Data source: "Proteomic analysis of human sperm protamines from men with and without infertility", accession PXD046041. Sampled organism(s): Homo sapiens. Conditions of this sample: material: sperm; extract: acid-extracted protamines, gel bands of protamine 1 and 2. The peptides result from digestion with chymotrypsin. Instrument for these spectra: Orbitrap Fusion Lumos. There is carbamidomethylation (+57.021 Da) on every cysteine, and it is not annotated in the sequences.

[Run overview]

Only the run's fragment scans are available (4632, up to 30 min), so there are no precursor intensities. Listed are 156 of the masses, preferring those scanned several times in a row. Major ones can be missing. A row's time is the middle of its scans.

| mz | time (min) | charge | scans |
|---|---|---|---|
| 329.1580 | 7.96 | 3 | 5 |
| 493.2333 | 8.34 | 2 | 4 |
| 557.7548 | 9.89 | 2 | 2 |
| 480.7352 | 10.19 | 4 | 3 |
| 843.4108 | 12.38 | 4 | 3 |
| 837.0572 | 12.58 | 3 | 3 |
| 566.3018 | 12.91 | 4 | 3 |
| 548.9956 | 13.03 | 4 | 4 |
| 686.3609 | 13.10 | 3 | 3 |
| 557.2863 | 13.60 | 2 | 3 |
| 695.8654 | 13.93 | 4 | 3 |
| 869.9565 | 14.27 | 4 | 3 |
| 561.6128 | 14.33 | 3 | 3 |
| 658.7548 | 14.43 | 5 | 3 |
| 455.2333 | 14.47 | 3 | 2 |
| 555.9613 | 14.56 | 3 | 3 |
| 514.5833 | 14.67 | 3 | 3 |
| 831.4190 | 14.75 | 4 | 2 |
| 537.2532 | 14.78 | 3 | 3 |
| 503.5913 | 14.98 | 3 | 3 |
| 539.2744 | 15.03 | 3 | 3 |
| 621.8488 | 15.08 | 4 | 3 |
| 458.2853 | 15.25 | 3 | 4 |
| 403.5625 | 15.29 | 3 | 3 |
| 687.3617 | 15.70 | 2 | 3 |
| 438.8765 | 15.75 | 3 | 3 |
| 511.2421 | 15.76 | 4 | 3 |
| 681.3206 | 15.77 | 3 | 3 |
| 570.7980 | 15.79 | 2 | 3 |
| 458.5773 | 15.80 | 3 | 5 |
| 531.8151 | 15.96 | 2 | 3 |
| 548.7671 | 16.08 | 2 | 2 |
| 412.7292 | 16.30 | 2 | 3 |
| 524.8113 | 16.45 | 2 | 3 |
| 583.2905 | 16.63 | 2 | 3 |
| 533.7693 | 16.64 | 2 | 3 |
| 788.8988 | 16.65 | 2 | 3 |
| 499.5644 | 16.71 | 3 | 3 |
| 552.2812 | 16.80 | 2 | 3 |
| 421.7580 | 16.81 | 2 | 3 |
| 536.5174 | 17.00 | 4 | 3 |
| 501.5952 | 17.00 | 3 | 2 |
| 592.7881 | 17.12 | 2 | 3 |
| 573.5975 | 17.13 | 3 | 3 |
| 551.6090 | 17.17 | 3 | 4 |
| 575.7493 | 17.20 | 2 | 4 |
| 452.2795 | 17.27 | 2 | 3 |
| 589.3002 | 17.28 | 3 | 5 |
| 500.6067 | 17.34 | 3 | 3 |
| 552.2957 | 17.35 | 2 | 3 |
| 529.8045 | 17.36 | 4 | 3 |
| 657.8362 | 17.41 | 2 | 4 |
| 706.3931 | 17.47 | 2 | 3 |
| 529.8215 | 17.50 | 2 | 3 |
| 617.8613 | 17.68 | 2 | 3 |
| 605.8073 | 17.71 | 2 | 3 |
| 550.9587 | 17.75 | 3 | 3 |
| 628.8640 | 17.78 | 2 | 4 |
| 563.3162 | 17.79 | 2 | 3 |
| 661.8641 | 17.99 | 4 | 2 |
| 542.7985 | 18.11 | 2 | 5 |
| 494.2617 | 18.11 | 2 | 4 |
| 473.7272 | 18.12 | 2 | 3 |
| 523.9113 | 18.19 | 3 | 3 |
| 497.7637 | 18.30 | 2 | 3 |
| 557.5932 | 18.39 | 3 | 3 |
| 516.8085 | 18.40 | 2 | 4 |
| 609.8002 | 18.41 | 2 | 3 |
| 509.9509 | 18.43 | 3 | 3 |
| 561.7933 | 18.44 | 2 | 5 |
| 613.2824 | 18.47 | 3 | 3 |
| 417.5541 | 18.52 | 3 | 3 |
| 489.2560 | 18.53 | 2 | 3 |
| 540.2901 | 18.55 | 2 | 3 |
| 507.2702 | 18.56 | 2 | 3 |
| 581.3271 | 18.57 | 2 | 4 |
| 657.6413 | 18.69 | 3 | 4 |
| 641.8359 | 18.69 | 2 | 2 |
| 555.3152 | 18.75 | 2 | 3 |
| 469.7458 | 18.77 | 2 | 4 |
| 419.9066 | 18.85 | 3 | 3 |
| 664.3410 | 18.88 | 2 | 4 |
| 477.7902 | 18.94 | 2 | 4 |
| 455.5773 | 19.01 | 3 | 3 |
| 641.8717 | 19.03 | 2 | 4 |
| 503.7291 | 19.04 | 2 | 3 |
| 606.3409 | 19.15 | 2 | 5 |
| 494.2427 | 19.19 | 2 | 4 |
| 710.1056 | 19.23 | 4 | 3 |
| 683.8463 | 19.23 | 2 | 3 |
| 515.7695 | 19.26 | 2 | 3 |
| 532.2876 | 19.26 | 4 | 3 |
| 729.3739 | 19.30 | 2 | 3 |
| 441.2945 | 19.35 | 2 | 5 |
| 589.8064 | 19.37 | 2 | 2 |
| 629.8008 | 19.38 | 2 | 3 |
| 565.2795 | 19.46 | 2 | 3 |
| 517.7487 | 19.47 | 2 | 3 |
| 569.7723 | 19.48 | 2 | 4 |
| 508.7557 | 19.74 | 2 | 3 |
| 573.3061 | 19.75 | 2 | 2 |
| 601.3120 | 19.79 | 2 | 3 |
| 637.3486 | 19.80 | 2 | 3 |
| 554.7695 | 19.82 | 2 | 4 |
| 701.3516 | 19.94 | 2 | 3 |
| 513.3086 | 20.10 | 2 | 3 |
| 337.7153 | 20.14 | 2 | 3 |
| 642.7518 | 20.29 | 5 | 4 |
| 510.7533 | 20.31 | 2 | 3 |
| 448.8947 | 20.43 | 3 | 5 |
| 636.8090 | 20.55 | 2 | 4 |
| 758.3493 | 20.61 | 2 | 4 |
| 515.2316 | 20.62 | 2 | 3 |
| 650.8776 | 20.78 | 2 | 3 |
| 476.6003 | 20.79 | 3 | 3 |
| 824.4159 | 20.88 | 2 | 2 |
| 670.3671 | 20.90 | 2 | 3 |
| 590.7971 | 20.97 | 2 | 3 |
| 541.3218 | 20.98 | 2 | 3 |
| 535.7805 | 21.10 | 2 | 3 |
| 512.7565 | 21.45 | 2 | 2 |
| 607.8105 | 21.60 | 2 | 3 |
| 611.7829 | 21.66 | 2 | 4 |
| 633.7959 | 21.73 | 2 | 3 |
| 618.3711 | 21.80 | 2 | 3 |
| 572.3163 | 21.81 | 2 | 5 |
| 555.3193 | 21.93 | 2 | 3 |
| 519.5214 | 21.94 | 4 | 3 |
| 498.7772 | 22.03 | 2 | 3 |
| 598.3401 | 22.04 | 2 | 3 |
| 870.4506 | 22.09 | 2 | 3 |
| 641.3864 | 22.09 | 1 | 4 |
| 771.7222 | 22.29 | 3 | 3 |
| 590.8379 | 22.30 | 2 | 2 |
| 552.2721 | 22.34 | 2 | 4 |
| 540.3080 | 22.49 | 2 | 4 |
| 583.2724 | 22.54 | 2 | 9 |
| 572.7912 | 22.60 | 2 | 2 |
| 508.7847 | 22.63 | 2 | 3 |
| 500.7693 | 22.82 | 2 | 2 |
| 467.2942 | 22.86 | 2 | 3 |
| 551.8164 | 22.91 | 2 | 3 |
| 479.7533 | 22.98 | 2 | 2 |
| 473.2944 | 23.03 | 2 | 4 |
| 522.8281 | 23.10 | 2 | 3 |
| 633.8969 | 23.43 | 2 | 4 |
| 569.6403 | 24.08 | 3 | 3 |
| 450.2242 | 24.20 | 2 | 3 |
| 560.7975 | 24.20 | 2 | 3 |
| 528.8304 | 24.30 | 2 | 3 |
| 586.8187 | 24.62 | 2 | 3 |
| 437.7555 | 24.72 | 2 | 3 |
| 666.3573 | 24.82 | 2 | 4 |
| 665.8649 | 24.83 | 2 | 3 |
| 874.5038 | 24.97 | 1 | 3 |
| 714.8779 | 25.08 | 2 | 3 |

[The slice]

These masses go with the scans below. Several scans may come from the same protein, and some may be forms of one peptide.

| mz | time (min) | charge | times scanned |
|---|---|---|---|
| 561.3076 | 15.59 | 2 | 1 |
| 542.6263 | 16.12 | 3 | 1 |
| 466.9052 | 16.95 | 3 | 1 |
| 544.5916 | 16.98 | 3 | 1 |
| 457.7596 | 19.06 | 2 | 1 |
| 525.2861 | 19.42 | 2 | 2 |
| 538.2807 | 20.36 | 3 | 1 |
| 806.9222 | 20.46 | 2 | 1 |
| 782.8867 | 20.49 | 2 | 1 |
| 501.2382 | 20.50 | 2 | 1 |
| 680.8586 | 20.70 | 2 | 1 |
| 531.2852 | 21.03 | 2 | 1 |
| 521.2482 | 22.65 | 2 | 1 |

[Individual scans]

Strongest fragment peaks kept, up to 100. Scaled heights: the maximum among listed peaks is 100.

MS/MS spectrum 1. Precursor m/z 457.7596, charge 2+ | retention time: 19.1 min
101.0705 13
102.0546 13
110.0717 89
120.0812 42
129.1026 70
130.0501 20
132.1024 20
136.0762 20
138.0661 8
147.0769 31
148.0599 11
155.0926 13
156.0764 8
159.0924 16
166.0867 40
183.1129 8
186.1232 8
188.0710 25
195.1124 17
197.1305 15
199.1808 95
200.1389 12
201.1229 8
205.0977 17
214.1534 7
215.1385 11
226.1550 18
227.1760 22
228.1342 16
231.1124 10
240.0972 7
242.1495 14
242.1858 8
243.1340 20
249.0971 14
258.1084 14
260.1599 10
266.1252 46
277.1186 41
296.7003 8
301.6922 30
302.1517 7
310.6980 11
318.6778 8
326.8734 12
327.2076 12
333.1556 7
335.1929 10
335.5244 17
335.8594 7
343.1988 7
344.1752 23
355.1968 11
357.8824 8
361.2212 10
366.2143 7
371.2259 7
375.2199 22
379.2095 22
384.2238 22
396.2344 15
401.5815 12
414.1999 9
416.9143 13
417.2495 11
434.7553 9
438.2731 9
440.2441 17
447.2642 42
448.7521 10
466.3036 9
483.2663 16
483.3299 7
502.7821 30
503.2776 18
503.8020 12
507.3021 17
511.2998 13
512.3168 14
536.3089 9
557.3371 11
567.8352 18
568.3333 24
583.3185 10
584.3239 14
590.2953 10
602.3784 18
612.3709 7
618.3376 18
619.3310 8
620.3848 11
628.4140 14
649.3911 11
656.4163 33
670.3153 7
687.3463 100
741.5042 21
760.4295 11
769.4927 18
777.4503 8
Ion assignments: y1 (166.0867) | y4 (536.3089) | y5 (649.3911) | y6 (777.4503) | b2 (266.1252) | b3 (379.2095) | b4 (507.3021) | b5 (620.3848) | b5 2+ (310.6980) | b6 2+ (375.2199) | y2-H2O (277.1186) | y6-NH3 (760.4295) | b2-NH3 (249.0971) | b5-H2O (602.3784) | b5-H2O 2+ (301.6922) | b6-H2O 2+ (366.2143) | precursor-H2O 2+ (448.7521) | internal QLKL (483.3299) | Q immonium (101.0705) | E immonium (102.0546) | H immonium (110.0717) | F immonium (120.0812)
Suggested sequence: HQLKLEF
Est. probability: 0.98
Alternatives: nothing close

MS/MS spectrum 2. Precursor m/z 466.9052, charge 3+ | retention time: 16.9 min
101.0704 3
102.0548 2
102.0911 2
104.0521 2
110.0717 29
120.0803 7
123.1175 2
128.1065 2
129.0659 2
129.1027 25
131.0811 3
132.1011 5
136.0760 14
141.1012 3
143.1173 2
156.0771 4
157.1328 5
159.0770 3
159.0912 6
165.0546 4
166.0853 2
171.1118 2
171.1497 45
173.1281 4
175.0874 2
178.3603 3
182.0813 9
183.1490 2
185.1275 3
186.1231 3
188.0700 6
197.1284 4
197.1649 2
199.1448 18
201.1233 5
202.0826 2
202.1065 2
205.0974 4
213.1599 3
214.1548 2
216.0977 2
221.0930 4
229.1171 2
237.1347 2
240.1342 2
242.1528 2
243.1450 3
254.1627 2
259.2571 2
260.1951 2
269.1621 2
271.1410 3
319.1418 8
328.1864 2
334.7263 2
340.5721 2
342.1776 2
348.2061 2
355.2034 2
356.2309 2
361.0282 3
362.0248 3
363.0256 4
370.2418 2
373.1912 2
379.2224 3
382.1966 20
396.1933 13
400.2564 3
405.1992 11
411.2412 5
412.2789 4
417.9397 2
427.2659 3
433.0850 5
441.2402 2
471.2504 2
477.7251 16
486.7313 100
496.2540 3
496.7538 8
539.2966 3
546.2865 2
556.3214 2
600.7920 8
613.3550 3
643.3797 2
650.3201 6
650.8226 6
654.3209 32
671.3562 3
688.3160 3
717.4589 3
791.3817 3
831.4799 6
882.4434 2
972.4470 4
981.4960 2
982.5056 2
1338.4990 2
Ion assignments: y1 (182.0813) | y2 (319.1418) | y8 (972.4470) | y8 2+ (486.7313) | y10 2+ (600.7920) | y11 2+ (650.3201) | b2 (199.1448) | y8-H2O 2+ (477.7251) | a2 (171.1497) | internal LD-CO (201.1233) | internal VL (213.1599) | internal LD (229.1171) | internal PR (254.1627) | internal VLD (328.1864) | internal PRTPS (539.2966) | internal PRTPSD (654.3209) | H immonium (110.0717) | Y immonium (136.0760) | y11 2+ M+1 (650.8226)
Suggested sequence: VVLDPRTPSDHY
Est. probability: 0.90
Alternatives: nothing close

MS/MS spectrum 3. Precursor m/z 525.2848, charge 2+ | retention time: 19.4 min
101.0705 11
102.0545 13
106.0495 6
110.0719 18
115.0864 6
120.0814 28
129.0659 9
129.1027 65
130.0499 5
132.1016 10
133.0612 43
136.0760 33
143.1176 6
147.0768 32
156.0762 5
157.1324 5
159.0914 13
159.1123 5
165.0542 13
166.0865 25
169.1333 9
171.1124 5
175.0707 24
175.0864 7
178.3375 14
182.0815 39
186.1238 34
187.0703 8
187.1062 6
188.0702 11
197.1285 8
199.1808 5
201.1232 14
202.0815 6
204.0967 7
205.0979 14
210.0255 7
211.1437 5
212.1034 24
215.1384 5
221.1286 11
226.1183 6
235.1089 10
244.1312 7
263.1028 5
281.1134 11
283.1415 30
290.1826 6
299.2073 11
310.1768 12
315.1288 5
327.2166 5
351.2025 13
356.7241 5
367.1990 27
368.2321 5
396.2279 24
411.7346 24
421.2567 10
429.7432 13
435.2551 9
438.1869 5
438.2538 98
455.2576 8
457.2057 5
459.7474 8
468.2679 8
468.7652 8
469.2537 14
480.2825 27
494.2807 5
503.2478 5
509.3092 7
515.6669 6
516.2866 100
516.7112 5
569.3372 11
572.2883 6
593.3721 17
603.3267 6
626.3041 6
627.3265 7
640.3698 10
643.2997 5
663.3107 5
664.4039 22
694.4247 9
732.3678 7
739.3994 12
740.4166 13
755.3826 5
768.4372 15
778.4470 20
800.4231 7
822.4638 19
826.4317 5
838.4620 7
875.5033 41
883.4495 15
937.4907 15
Ion assignments: y1 (182.0815) | y2 (310.1768) | y3 (367.1990) | y4 (480.2825) | y5 (593.3721) | y6 (664.4039) | y7 (778.4470) | y8 (875.5033) | y8 2+ (438.2538) | b2 (175.0707) | b5 (457.2057) | y8-NH3 2+ (429.7432) | a2 (147.0768) | a3 (244.1312) | internal PNA (283.1415) | internal LGK (299.2073) | internal PNAI (396.2279) | internal PNAIL (509.3092) | Y immonium (136.0760)
Suggested sequence: SSPNAILGKY
Est. probability: 0.99
Alternatives: nothing close

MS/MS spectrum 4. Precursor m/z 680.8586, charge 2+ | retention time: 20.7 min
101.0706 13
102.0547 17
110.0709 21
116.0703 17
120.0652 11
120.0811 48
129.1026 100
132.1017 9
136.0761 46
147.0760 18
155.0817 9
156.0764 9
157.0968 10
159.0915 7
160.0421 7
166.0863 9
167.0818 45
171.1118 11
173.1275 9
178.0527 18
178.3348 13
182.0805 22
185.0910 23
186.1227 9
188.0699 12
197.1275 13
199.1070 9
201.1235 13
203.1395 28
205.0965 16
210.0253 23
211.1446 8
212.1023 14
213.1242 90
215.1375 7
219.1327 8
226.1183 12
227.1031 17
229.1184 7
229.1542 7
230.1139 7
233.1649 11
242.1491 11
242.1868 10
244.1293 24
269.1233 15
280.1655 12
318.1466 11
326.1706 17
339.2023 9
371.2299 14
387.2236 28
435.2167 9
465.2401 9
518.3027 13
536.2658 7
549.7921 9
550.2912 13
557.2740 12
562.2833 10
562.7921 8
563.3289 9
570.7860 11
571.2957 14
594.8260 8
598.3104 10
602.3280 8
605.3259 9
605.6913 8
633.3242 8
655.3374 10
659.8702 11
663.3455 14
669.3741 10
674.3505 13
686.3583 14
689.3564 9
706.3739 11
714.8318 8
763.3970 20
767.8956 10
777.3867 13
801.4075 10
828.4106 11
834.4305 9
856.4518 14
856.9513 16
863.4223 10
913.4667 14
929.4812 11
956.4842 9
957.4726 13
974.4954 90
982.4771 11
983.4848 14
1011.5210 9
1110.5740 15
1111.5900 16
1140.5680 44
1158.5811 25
Ion assignments: y2 (203.1395) | y4 (387.2236) | y6 (598.3104) | y7 (655.3374) | b2 (242.1868) | b3 (371.2299) | b4 (518.3027) | b5 (605.3259) | b6 (706.3739) | b7 (763.3970) | b9 (974.4954) | b11 (1158.5811) | b6-NH3 (689.3564) | b9-H2O (956.4842) | b9-NH3 (957.4726) | b11-H2O (1140.5680) | b11-H2O 2+ (570.7860) | internal GPN (269.1233) | E immonium (102.0547) | F immonium (120.0811)
Suggested sequence: KLEFSTGPNPSIA
Est. probability: 0.99
Alternatives: nothing close

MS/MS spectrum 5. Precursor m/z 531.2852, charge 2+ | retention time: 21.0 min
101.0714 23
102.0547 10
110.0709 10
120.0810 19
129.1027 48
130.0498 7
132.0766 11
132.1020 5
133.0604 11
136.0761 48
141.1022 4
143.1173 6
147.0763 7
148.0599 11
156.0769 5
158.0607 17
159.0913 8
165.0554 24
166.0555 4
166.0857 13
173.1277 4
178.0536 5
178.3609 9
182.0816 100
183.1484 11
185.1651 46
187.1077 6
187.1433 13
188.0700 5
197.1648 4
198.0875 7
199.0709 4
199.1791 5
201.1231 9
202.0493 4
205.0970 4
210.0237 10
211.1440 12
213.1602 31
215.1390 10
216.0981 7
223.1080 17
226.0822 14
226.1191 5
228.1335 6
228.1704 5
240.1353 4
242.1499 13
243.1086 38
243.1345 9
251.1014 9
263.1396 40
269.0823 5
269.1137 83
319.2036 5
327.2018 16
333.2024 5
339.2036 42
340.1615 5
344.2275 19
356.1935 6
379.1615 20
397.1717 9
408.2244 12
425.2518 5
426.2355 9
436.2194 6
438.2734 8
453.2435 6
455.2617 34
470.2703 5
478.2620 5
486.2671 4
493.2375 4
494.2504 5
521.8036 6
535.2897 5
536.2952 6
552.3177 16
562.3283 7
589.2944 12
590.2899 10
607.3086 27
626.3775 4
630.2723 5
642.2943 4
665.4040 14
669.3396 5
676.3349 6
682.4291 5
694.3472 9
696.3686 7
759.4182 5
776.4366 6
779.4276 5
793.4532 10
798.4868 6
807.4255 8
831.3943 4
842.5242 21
Ion assignments: y1 (182.0816) | y2 (269.1137) | y3 (397.1717) | y5 (607.3086) | b2 (213.1602) | b3 (327.2018) | b4 (455.2617) | b5 (552.3177) | b6 (665.4040) | b7 (793.4532) | y2-H2O (251.1014) | y3-H2O (379.1615) | y5-H2O (589.2944) | y7-H2O (831.3943) | b5-NH3 (535.2897) | b7-NH3 (776.4366) | a2 (185.1651) | internal QPL (339.2036) | internal NQP (340.1615) | internal LNQ (356.1935) | internal PLQS (426.2355) | internal LNQP (453.2435) | Q immonium (101.0714) | Y immonium (136.0761)
Suggested sequence: VLNQPLQSY
Est. probability: 0.98
Alternatives: nothing close

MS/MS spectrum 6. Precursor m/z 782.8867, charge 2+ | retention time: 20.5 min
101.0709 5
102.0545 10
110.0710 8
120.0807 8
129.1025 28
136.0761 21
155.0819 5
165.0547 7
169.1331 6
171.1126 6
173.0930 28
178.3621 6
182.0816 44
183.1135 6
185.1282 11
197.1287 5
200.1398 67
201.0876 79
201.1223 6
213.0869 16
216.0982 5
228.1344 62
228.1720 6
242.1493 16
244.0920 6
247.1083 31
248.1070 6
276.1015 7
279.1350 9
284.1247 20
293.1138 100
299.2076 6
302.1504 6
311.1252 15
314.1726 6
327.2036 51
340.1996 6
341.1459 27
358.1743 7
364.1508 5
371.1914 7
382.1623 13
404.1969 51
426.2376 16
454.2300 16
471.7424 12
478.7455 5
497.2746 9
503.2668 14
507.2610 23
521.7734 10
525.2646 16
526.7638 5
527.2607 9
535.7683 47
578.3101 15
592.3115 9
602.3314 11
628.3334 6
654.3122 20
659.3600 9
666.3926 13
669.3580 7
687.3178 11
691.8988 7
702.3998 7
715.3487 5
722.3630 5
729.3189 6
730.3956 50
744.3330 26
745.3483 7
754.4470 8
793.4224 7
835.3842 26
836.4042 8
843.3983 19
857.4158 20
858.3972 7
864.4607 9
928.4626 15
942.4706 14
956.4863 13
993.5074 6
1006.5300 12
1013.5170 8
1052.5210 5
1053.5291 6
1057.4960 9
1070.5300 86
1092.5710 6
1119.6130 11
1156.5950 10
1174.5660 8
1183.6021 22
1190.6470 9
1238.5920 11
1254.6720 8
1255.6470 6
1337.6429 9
Ion assignments: y1 (182.0816) | y2 (311.1252) | y3 (382.1623) | y8 (835.3842) | y12 (1238.5920) | y13 (1337.6429) | b2 (228.1344) | b3 (327.2036) | b5 (602.3314) | b6 (659.3600) | b7 (730.3956) | b9 (942.4706) | b9 2+ (471.7424) | b10 (1013.5170) | b10 2+ (507.2610) | b11 (1070.5300) | b11 2+ (535.7683) | b12 (1183.6021) | b12 2+ (592.3115) | b13 (1254.6720) | y2-H2O (293.1138) | y3-H2O (364.1508) | b7-CH4SO (666.3926) | b11-CH4SO (1006.5300) | b11-H2O (1052.5210) | b11-H2O 2+ (526.7638) | b11-NH3 2+ (527.2607) | b12-CH4SO (1119.6130) | a2 (200.1398) | a3 (299.2076) | a7 (702.3998) | internal GL (171.1126) | internal AE-CO (173.0930) | internal LA (185.1282) | internal AE (201.0876) | internal PD (213.0869) | internal VK (228.1720) | internal AGL (242.1493) | internal DAG (244.0920) | internal M(ox)GA (276.1015) | internal APD (284.1247) | internal LAE (314.1726) | internal GAPD (341.1459) | internal GLAE (371.1914) | internal KM(ox)GA (404.1969) | internal PDAGL (454.2300) | internal PDAGLA (525.2646) | E immonium (102.0545) | Y immonium (136.0761) | b11-H2O M+1 (1053.5291)
Suggested sequence: NLVKM(ox)GAPDAGLAEY
Est. probability: 0.99
Alternatives: nothing close

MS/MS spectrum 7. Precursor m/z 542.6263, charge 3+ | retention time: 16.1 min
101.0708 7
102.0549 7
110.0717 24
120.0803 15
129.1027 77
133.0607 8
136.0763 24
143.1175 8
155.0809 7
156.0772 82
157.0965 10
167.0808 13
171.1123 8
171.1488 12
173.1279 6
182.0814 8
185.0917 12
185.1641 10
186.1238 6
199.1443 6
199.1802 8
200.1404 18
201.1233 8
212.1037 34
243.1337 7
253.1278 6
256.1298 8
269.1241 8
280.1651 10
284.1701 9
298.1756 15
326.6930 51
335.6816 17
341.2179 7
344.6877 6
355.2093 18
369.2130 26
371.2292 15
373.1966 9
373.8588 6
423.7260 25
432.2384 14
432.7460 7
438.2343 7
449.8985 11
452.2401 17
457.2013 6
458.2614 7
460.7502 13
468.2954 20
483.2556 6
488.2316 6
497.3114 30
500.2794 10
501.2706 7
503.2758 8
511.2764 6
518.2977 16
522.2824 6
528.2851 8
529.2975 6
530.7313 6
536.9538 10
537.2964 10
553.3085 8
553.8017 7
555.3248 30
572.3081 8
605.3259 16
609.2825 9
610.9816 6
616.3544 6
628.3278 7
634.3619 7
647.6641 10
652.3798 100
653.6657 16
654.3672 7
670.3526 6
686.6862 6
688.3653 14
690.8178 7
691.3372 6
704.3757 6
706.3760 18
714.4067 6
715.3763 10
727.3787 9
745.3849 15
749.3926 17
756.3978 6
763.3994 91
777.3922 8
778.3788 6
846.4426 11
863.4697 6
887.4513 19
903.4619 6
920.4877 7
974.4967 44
Relative to scan 4, the neutral mass is about 265.15 Da heavier. Shared peaks include scan 4's b3, b4, b5, b6, b7 and b9. Moved by the same mass: that scan's y2 to 468.2954 (y4 here), y4 to 652.3798 (y6 here), y6 to 863.4697 (y8 here), y7 to 920.4877 (y9 here).
Ion assignments: y1 (156.0772) | y2 (284.1701) | y3 (355.2093) | y4 (468.2954) | y5 (555.3248) | y6 (652.3798) | y6 2+ (326.6930) | y8 (863.4697) | y8 2+ (432.2384) | y9 (920.4877) | y9 2+ (460.7502) | y10 2+ (511.2764) | y12 2+ (628.3278) | y14 2+ (749.3926) | b3 (371.2292) | b4 (518.2977) | b5 (605.3259) | b6 (706.3760) | b7 (763.3994) | b9 (974.4967) | y6-H2O (634.3619) | y8-NH3 (846.4426) | y8-NH3 2+ (423.7260) | y9-NH3 (903.4619) | y9-NH3 2+ (452.2401) | b4-H2O (500.2794) | b4-NH3 (501.2706) | b6-H2O (688.3653) | b6-H2O 2+ (344.6877) | b7-H2O (745.3849) | b7-H2O 2+ (373.1966) | b14-NH3 2+ (727.3787) | precursor-NH3 3+ (536.9538) | internal GP (155.0809) | internal PS-CO (157.0965) | internal PS-H2O (167.0808) | internal SI-CO (173.1279) | internal PS (185.0917) | internal AK (200.1404) | internal SI (201.1233) | internal PN (212.1037) | internal LE (243.1337) | internal TGP (256.1298) | internal GPN (269.1241) | internal PSI-H2O (280.1651) | internal PSI (298.1756) | internal PSIA (369.2130) | internal PSIAK (497.3114) | E immonium (102.0549) | H immonium (110.0717) | F immonium (120.0803)
Suggested sequence: KLEFSTGPNPSIAKH
Est. probability: 0.99
Alternatives: nothing close

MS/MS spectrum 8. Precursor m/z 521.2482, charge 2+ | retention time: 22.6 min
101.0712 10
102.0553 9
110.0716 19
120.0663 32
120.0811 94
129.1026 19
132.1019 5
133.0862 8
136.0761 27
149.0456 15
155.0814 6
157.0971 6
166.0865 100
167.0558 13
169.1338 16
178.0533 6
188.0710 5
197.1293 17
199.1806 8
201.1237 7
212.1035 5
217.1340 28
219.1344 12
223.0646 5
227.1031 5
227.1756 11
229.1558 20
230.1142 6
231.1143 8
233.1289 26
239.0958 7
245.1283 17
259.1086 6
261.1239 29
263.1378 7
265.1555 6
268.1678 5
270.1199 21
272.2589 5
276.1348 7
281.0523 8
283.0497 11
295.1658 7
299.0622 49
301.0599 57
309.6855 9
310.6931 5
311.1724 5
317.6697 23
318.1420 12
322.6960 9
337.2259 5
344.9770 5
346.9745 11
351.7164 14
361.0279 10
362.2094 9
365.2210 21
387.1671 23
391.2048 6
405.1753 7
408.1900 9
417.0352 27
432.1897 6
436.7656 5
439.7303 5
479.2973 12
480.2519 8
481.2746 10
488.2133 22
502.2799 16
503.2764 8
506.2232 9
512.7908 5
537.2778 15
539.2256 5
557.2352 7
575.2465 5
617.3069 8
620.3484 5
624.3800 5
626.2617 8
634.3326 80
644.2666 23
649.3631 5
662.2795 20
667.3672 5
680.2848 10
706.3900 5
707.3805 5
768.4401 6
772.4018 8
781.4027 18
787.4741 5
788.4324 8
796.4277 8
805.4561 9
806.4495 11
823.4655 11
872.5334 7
Ion assignments: y1 (166.0865) | y2 (265.1555) | y3 (362.2094) | b3 (405.1753) | b4 (506.2232) | b6 (680.2848) | b2-H2O (259.1086) | b3-H2O (387.1671) | b4-H2O (488.2133) | b5-H2O (575.2465) | b6-H2O (662.2795) | a1 (102.0553) | Q immonium (101.0712) | F immonium (120.0811)
Suggested sequence: EFQTSSPVF
Est. probability: 0.99
Alternatives: nothing close

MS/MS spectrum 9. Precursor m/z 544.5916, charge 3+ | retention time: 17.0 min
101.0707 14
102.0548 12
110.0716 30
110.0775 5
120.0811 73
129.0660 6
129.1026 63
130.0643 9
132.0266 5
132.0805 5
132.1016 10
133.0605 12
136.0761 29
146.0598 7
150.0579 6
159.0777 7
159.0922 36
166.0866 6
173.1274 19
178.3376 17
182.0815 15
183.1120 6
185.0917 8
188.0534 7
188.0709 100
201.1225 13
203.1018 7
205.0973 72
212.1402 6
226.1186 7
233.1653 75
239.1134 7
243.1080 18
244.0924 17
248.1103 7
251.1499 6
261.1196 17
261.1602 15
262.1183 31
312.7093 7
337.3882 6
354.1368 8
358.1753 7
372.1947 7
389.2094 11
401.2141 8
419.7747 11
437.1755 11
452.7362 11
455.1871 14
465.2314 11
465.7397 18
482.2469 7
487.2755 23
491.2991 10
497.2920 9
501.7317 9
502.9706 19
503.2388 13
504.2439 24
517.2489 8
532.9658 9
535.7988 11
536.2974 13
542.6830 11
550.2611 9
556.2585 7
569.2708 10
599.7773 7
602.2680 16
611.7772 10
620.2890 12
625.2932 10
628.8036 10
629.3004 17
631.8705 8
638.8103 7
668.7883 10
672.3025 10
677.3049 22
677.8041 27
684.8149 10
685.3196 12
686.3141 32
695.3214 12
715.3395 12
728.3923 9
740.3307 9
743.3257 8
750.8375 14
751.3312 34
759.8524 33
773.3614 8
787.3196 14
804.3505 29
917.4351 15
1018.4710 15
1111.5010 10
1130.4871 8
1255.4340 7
Ion assignments: y1 (133.0605) | y2 (261.1196) | y3 (389.2094) | y4 (504.2439) | y7 (804.3505) | y8 (917.4351) | y9 (1018.4710) | y11 2+ (628.8036) | y12 2+ (686.3141) | y13 2+ (759.8524) | b2 (261.1602) | b6 (715.3395) | b6 2+ (358.1753) | y2-H2O (243.1080) | y2-NH3 (244.0924) | y3-NH3 (372.1947) | y7-NH3 (787.3196) | y10-H2O 2+ (569.2708) | y11-NH3 2+ (620.2890) | y12-H2O 2+ (677.3049) | y13-H2O 2+ (750.8375) | y13-NH3 2+ (751.3312) | b10-NH3 (1111.5010) | b10-NH3 2+ (556.2585) | a2 (233.1653) | internal DTHT (455.1871) | Q immonium (101.0707) | E immonium (102.0548) | H immonium (110.0716) | F immonium (120.0811) | y12-H2O 2+ M+1 (677.8041)
Suggested sequence: LFDTHTLGNEN(deam)KQN
Est. probability: 0.95
Alternatives: nothing close

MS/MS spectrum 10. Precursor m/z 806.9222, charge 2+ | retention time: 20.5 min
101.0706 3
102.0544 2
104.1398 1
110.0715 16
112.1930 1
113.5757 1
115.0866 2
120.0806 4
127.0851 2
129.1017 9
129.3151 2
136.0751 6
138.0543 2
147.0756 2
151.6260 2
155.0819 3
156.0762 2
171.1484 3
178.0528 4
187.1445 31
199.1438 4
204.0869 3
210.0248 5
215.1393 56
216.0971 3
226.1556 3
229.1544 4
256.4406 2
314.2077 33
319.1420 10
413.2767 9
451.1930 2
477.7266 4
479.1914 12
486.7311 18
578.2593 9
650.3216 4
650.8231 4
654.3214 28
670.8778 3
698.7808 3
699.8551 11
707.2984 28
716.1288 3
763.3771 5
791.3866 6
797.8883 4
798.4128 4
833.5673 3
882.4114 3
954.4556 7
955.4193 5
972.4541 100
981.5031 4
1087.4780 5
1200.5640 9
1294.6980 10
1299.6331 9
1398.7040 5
Against scan 2, the neutral mass is about 214.14 Da heavier. Recurring here: scan 2's y2, y8, y8 2+ and y11 2+. Shifted by that mass: that scan's b2 to 413.2767 (b4 here).
Ion assignments: y2 (319.1420) | y8 (972.4541) | y8 2+ (486.7311) | y9 (1087.4780) | y10 (1200.5640) | y11 (1299.6331) | y11 2+ (650.3216) | y12 (1398.7040) | y12 2+ (699.8551) | b2 (215.1393) | b3 (314.2077) | b4 (413.2767) | b12 (1294.6980) | y8-NH3 (955.4193) | y8-H2O 2+ (477.7266) | a2 (187.1445) | precursor-NH3 2+ (798.4128) | internal VV-CO (171.1484) | internal VV (199.1438) | internal PRTPSD (654.3214) | H immonium (110.0715) | Y immonium (136.0751) | y11 2+ M+1 (650.8231)
Suggested sequence: TLVVLDPRTPSDHY
Est. probability: 0.90
Alternatives: nothing close

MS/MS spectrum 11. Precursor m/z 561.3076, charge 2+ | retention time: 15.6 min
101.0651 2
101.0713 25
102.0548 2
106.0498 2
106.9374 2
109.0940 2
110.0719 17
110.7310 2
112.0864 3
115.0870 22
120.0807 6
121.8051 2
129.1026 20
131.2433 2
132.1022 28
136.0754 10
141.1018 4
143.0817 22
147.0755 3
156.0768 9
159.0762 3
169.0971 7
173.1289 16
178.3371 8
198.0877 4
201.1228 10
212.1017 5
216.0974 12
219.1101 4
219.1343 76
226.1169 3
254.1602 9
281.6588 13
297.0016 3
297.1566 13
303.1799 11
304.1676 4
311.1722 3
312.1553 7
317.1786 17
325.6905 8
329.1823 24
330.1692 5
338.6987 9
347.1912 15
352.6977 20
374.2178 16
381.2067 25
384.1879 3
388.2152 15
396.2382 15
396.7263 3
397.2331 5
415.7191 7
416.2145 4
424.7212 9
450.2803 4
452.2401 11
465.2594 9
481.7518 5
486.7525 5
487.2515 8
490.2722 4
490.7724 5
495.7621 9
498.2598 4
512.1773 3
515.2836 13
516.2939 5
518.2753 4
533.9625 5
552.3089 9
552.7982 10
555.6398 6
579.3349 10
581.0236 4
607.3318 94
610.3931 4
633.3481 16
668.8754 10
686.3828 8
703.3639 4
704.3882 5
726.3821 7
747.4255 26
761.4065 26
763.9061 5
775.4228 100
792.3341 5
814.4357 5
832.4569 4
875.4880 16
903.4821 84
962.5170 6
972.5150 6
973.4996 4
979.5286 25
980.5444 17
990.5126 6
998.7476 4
Ion assignments: y1 (132.1022) | y2 (219.1343) | y3 (347.1912) | y5 (515.2836) | y7 (726.3821) | y9 (979.5286) | y9 2+ (490.2722) | b2 (143.0817) | b4 (396.2382) | b6 (607.3318) | b6 2+ (304.1676) | b7 (704.3882) | b7 2+ (352.6977) | b8 (775.4228) | b8 2+ (388.2152) | b9 (903.4821) | b9 2+ (452.2401) | b10 (990.5126) | b10 2+ (495.7621) | y2-H2O (201.1228) | y3-H2O (329.1823) | y3-NH3 (330.1692) | y5-NH3 (498.2598) | y9-NH3 (962.5170) | y9-NH3 2+ (481.7518) | b7-H2O (686.3828) | b10-H2O (972.5150) | b10-NH3 (973.4996) | b10-H2O 2+ (486.7525) | b10-NH3 2+ (487.2515) | a2 (115.0870) | a6 (579.3349) | a8 (747.4255) | a9 (875.4880) | precursor-H2O 2+ (552.3089) | precursor-NH3 2+ (552.7982) | internal AP-CO (141.1018) | internal AP (169.0971) | internal QS-H2O (198.0877) | internal PN (212.1017) | internal QS (216.0974) | internal PR (254.1602) | internal PAQ (297.1566) | internal PAQS (384.1879) | internal PRPN (465.2594) | internal PRPNPA (633.3481) | Q immonium (101.0713) | R-NH3 immonium (112.0864)
Suggested sequence: AAPRPNPAQSL
Est. probability: 0.99
Alternatives: nothing close

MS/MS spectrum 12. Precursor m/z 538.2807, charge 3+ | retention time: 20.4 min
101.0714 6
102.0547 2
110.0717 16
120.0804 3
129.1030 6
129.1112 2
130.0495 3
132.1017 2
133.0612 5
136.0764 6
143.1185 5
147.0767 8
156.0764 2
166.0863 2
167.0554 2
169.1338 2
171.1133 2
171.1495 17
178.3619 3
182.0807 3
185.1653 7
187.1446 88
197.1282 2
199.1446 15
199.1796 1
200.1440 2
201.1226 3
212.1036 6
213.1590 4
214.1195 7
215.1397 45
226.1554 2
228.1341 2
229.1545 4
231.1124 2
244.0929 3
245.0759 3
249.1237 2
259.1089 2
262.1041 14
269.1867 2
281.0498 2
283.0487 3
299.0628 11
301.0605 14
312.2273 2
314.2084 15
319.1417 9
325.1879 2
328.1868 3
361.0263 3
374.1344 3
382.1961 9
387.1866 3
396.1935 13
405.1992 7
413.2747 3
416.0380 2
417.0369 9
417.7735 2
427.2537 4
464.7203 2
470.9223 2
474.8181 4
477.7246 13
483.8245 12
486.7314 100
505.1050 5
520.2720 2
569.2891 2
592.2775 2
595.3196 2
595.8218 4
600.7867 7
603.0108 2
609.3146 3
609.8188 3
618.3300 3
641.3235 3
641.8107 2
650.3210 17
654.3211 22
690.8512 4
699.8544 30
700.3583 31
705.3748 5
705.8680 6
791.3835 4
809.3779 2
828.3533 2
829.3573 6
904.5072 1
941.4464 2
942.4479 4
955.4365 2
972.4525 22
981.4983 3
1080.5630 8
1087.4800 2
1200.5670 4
Same neutral mass as scan 10, at another charge and at about the same time. Recurring here: that scan's b4, y2, y8, y8 2+, y9, y10, y11 2+ and y12 2+.
Ion assignments: y1 (182.0807) | y2 (319.1417) | y8 (972.4525) | y8 2+ (486.7314) | y9 (1087.4800) | y10 (1200.5670) | y10 2+ (600.7867) | y11 2+ (650.3210) | y12 2+ (699.8544) | b2 (215.1397) | b3 (314.2084) | b4 (413.2747) | y8-NH3 (955.4365) | y8-H2O 2+ (477.7246) | y10-NH3 2+ (592.2775) | y11-H2O 2+ (641.3235) | y11-NH3 2+ (641.8107) | y12-H2O 2+ (690.8512) | b2-H2O (197.1282) | a2 (187.1446) | internal VV-CO (171.1495) | internal LV-CO (185.1653) | internal VV (199.1446) | internal LV (213.1590) | internal LVV (312.2273) | internal VLD (328.1868) | internal VVLD (427.2537) | internal PRTPSD (654.3211) | H immonium (110.0717) | Y immonium (136.0764) | y12 2+ M+1 (700.3583)
Suggested sequence: TLVVLDPRTPSDHY
Est. probability: 0.99
Alternatives: nothing close

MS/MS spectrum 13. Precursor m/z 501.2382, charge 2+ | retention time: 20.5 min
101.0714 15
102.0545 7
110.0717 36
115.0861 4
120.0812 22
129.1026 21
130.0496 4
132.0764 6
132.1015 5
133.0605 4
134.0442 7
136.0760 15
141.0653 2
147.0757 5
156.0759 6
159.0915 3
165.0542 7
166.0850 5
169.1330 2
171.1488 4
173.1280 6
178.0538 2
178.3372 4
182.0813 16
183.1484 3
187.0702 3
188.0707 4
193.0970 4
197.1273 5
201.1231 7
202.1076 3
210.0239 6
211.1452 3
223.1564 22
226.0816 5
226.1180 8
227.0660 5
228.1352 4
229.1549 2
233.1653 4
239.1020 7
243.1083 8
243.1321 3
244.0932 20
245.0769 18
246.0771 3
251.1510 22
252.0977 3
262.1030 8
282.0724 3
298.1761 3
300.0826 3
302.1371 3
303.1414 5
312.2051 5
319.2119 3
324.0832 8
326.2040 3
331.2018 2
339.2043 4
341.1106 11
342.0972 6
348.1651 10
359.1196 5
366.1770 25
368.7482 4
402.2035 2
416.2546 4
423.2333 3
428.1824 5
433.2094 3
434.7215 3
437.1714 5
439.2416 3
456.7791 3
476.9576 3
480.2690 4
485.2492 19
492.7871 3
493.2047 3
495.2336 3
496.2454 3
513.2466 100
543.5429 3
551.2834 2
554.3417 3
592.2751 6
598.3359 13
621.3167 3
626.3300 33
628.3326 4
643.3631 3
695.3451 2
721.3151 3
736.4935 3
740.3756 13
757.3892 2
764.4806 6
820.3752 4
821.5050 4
Ion assignments: y1 (134.0442) | y2 (262.1030) | b2 (251.1510) | b3 (366.1770) | b4 (513.2466) | b5 (626.3300) | b6 (740.3756) | b7 2+ (434.7215) | y2-H2O (244.0932) | y2-NH3 (245.0769) | y3-NH3 (359.1196) | b3-H2O (348.1651) | b4-H2O (495.2336) | a2 (223.1564) | a4 (485.2492) | a5 (598.3359) | internal LN (228.1352) | internal NQ (243.1083) | Q immonium (101.0714) | H immonium (110.0717) | F immonium (120.0812)
Suggested sequence: HIDFLNQD
Est. probability: 0.99
Alternatives: nothing close

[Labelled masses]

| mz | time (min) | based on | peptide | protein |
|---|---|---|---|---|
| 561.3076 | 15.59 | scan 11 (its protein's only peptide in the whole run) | AAPRPNPAQSL | SPACDR (rests on one peptide) |
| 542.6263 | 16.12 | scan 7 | KLEFSTGPNPSIAKH | TGM4 |
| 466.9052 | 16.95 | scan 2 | VVLDPRTPSDHY | TGM4 |
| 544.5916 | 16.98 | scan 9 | LFDTHTLGNEN(deam)KQN | FTMT |
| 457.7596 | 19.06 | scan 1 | HQLKLEF | TGM4 |
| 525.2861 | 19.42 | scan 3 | SSPNAILGKY | TGM4 |
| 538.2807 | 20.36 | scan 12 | TLVVLDPRTPSDHY | TGM4 |
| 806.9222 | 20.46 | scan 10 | TLVVLDPRTPSDHY | TGM4 |
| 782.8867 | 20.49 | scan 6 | NLVKM(ox)GAPDAGLAEY | FTMT |
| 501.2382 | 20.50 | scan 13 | HIDFLNQD | TGM4 |
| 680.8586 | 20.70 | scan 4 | KLEFSTGPNPSIA | TGM4 |
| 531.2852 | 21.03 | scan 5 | VLNQPLQSY | TGM4 |
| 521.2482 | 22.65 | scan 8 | EFQTSSPVF | TGM4 |

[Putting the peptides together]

- Scans 1, 2, 3, 4, 5, 7, 8, 10, 12 and 13: 9 peptides of Protein-glutamine gamma-glutamyltransferase 4 (TGM4, P49221). These scans cover residues 12-19, 28-36, 47-87 and 107-116 of its 684 residues.
- Scans 6 and 9: 2 peptides of Ferritin, mitochondrial (FTMT, Q8N4E7). These scans cover residues 214-242 of its 242 residues.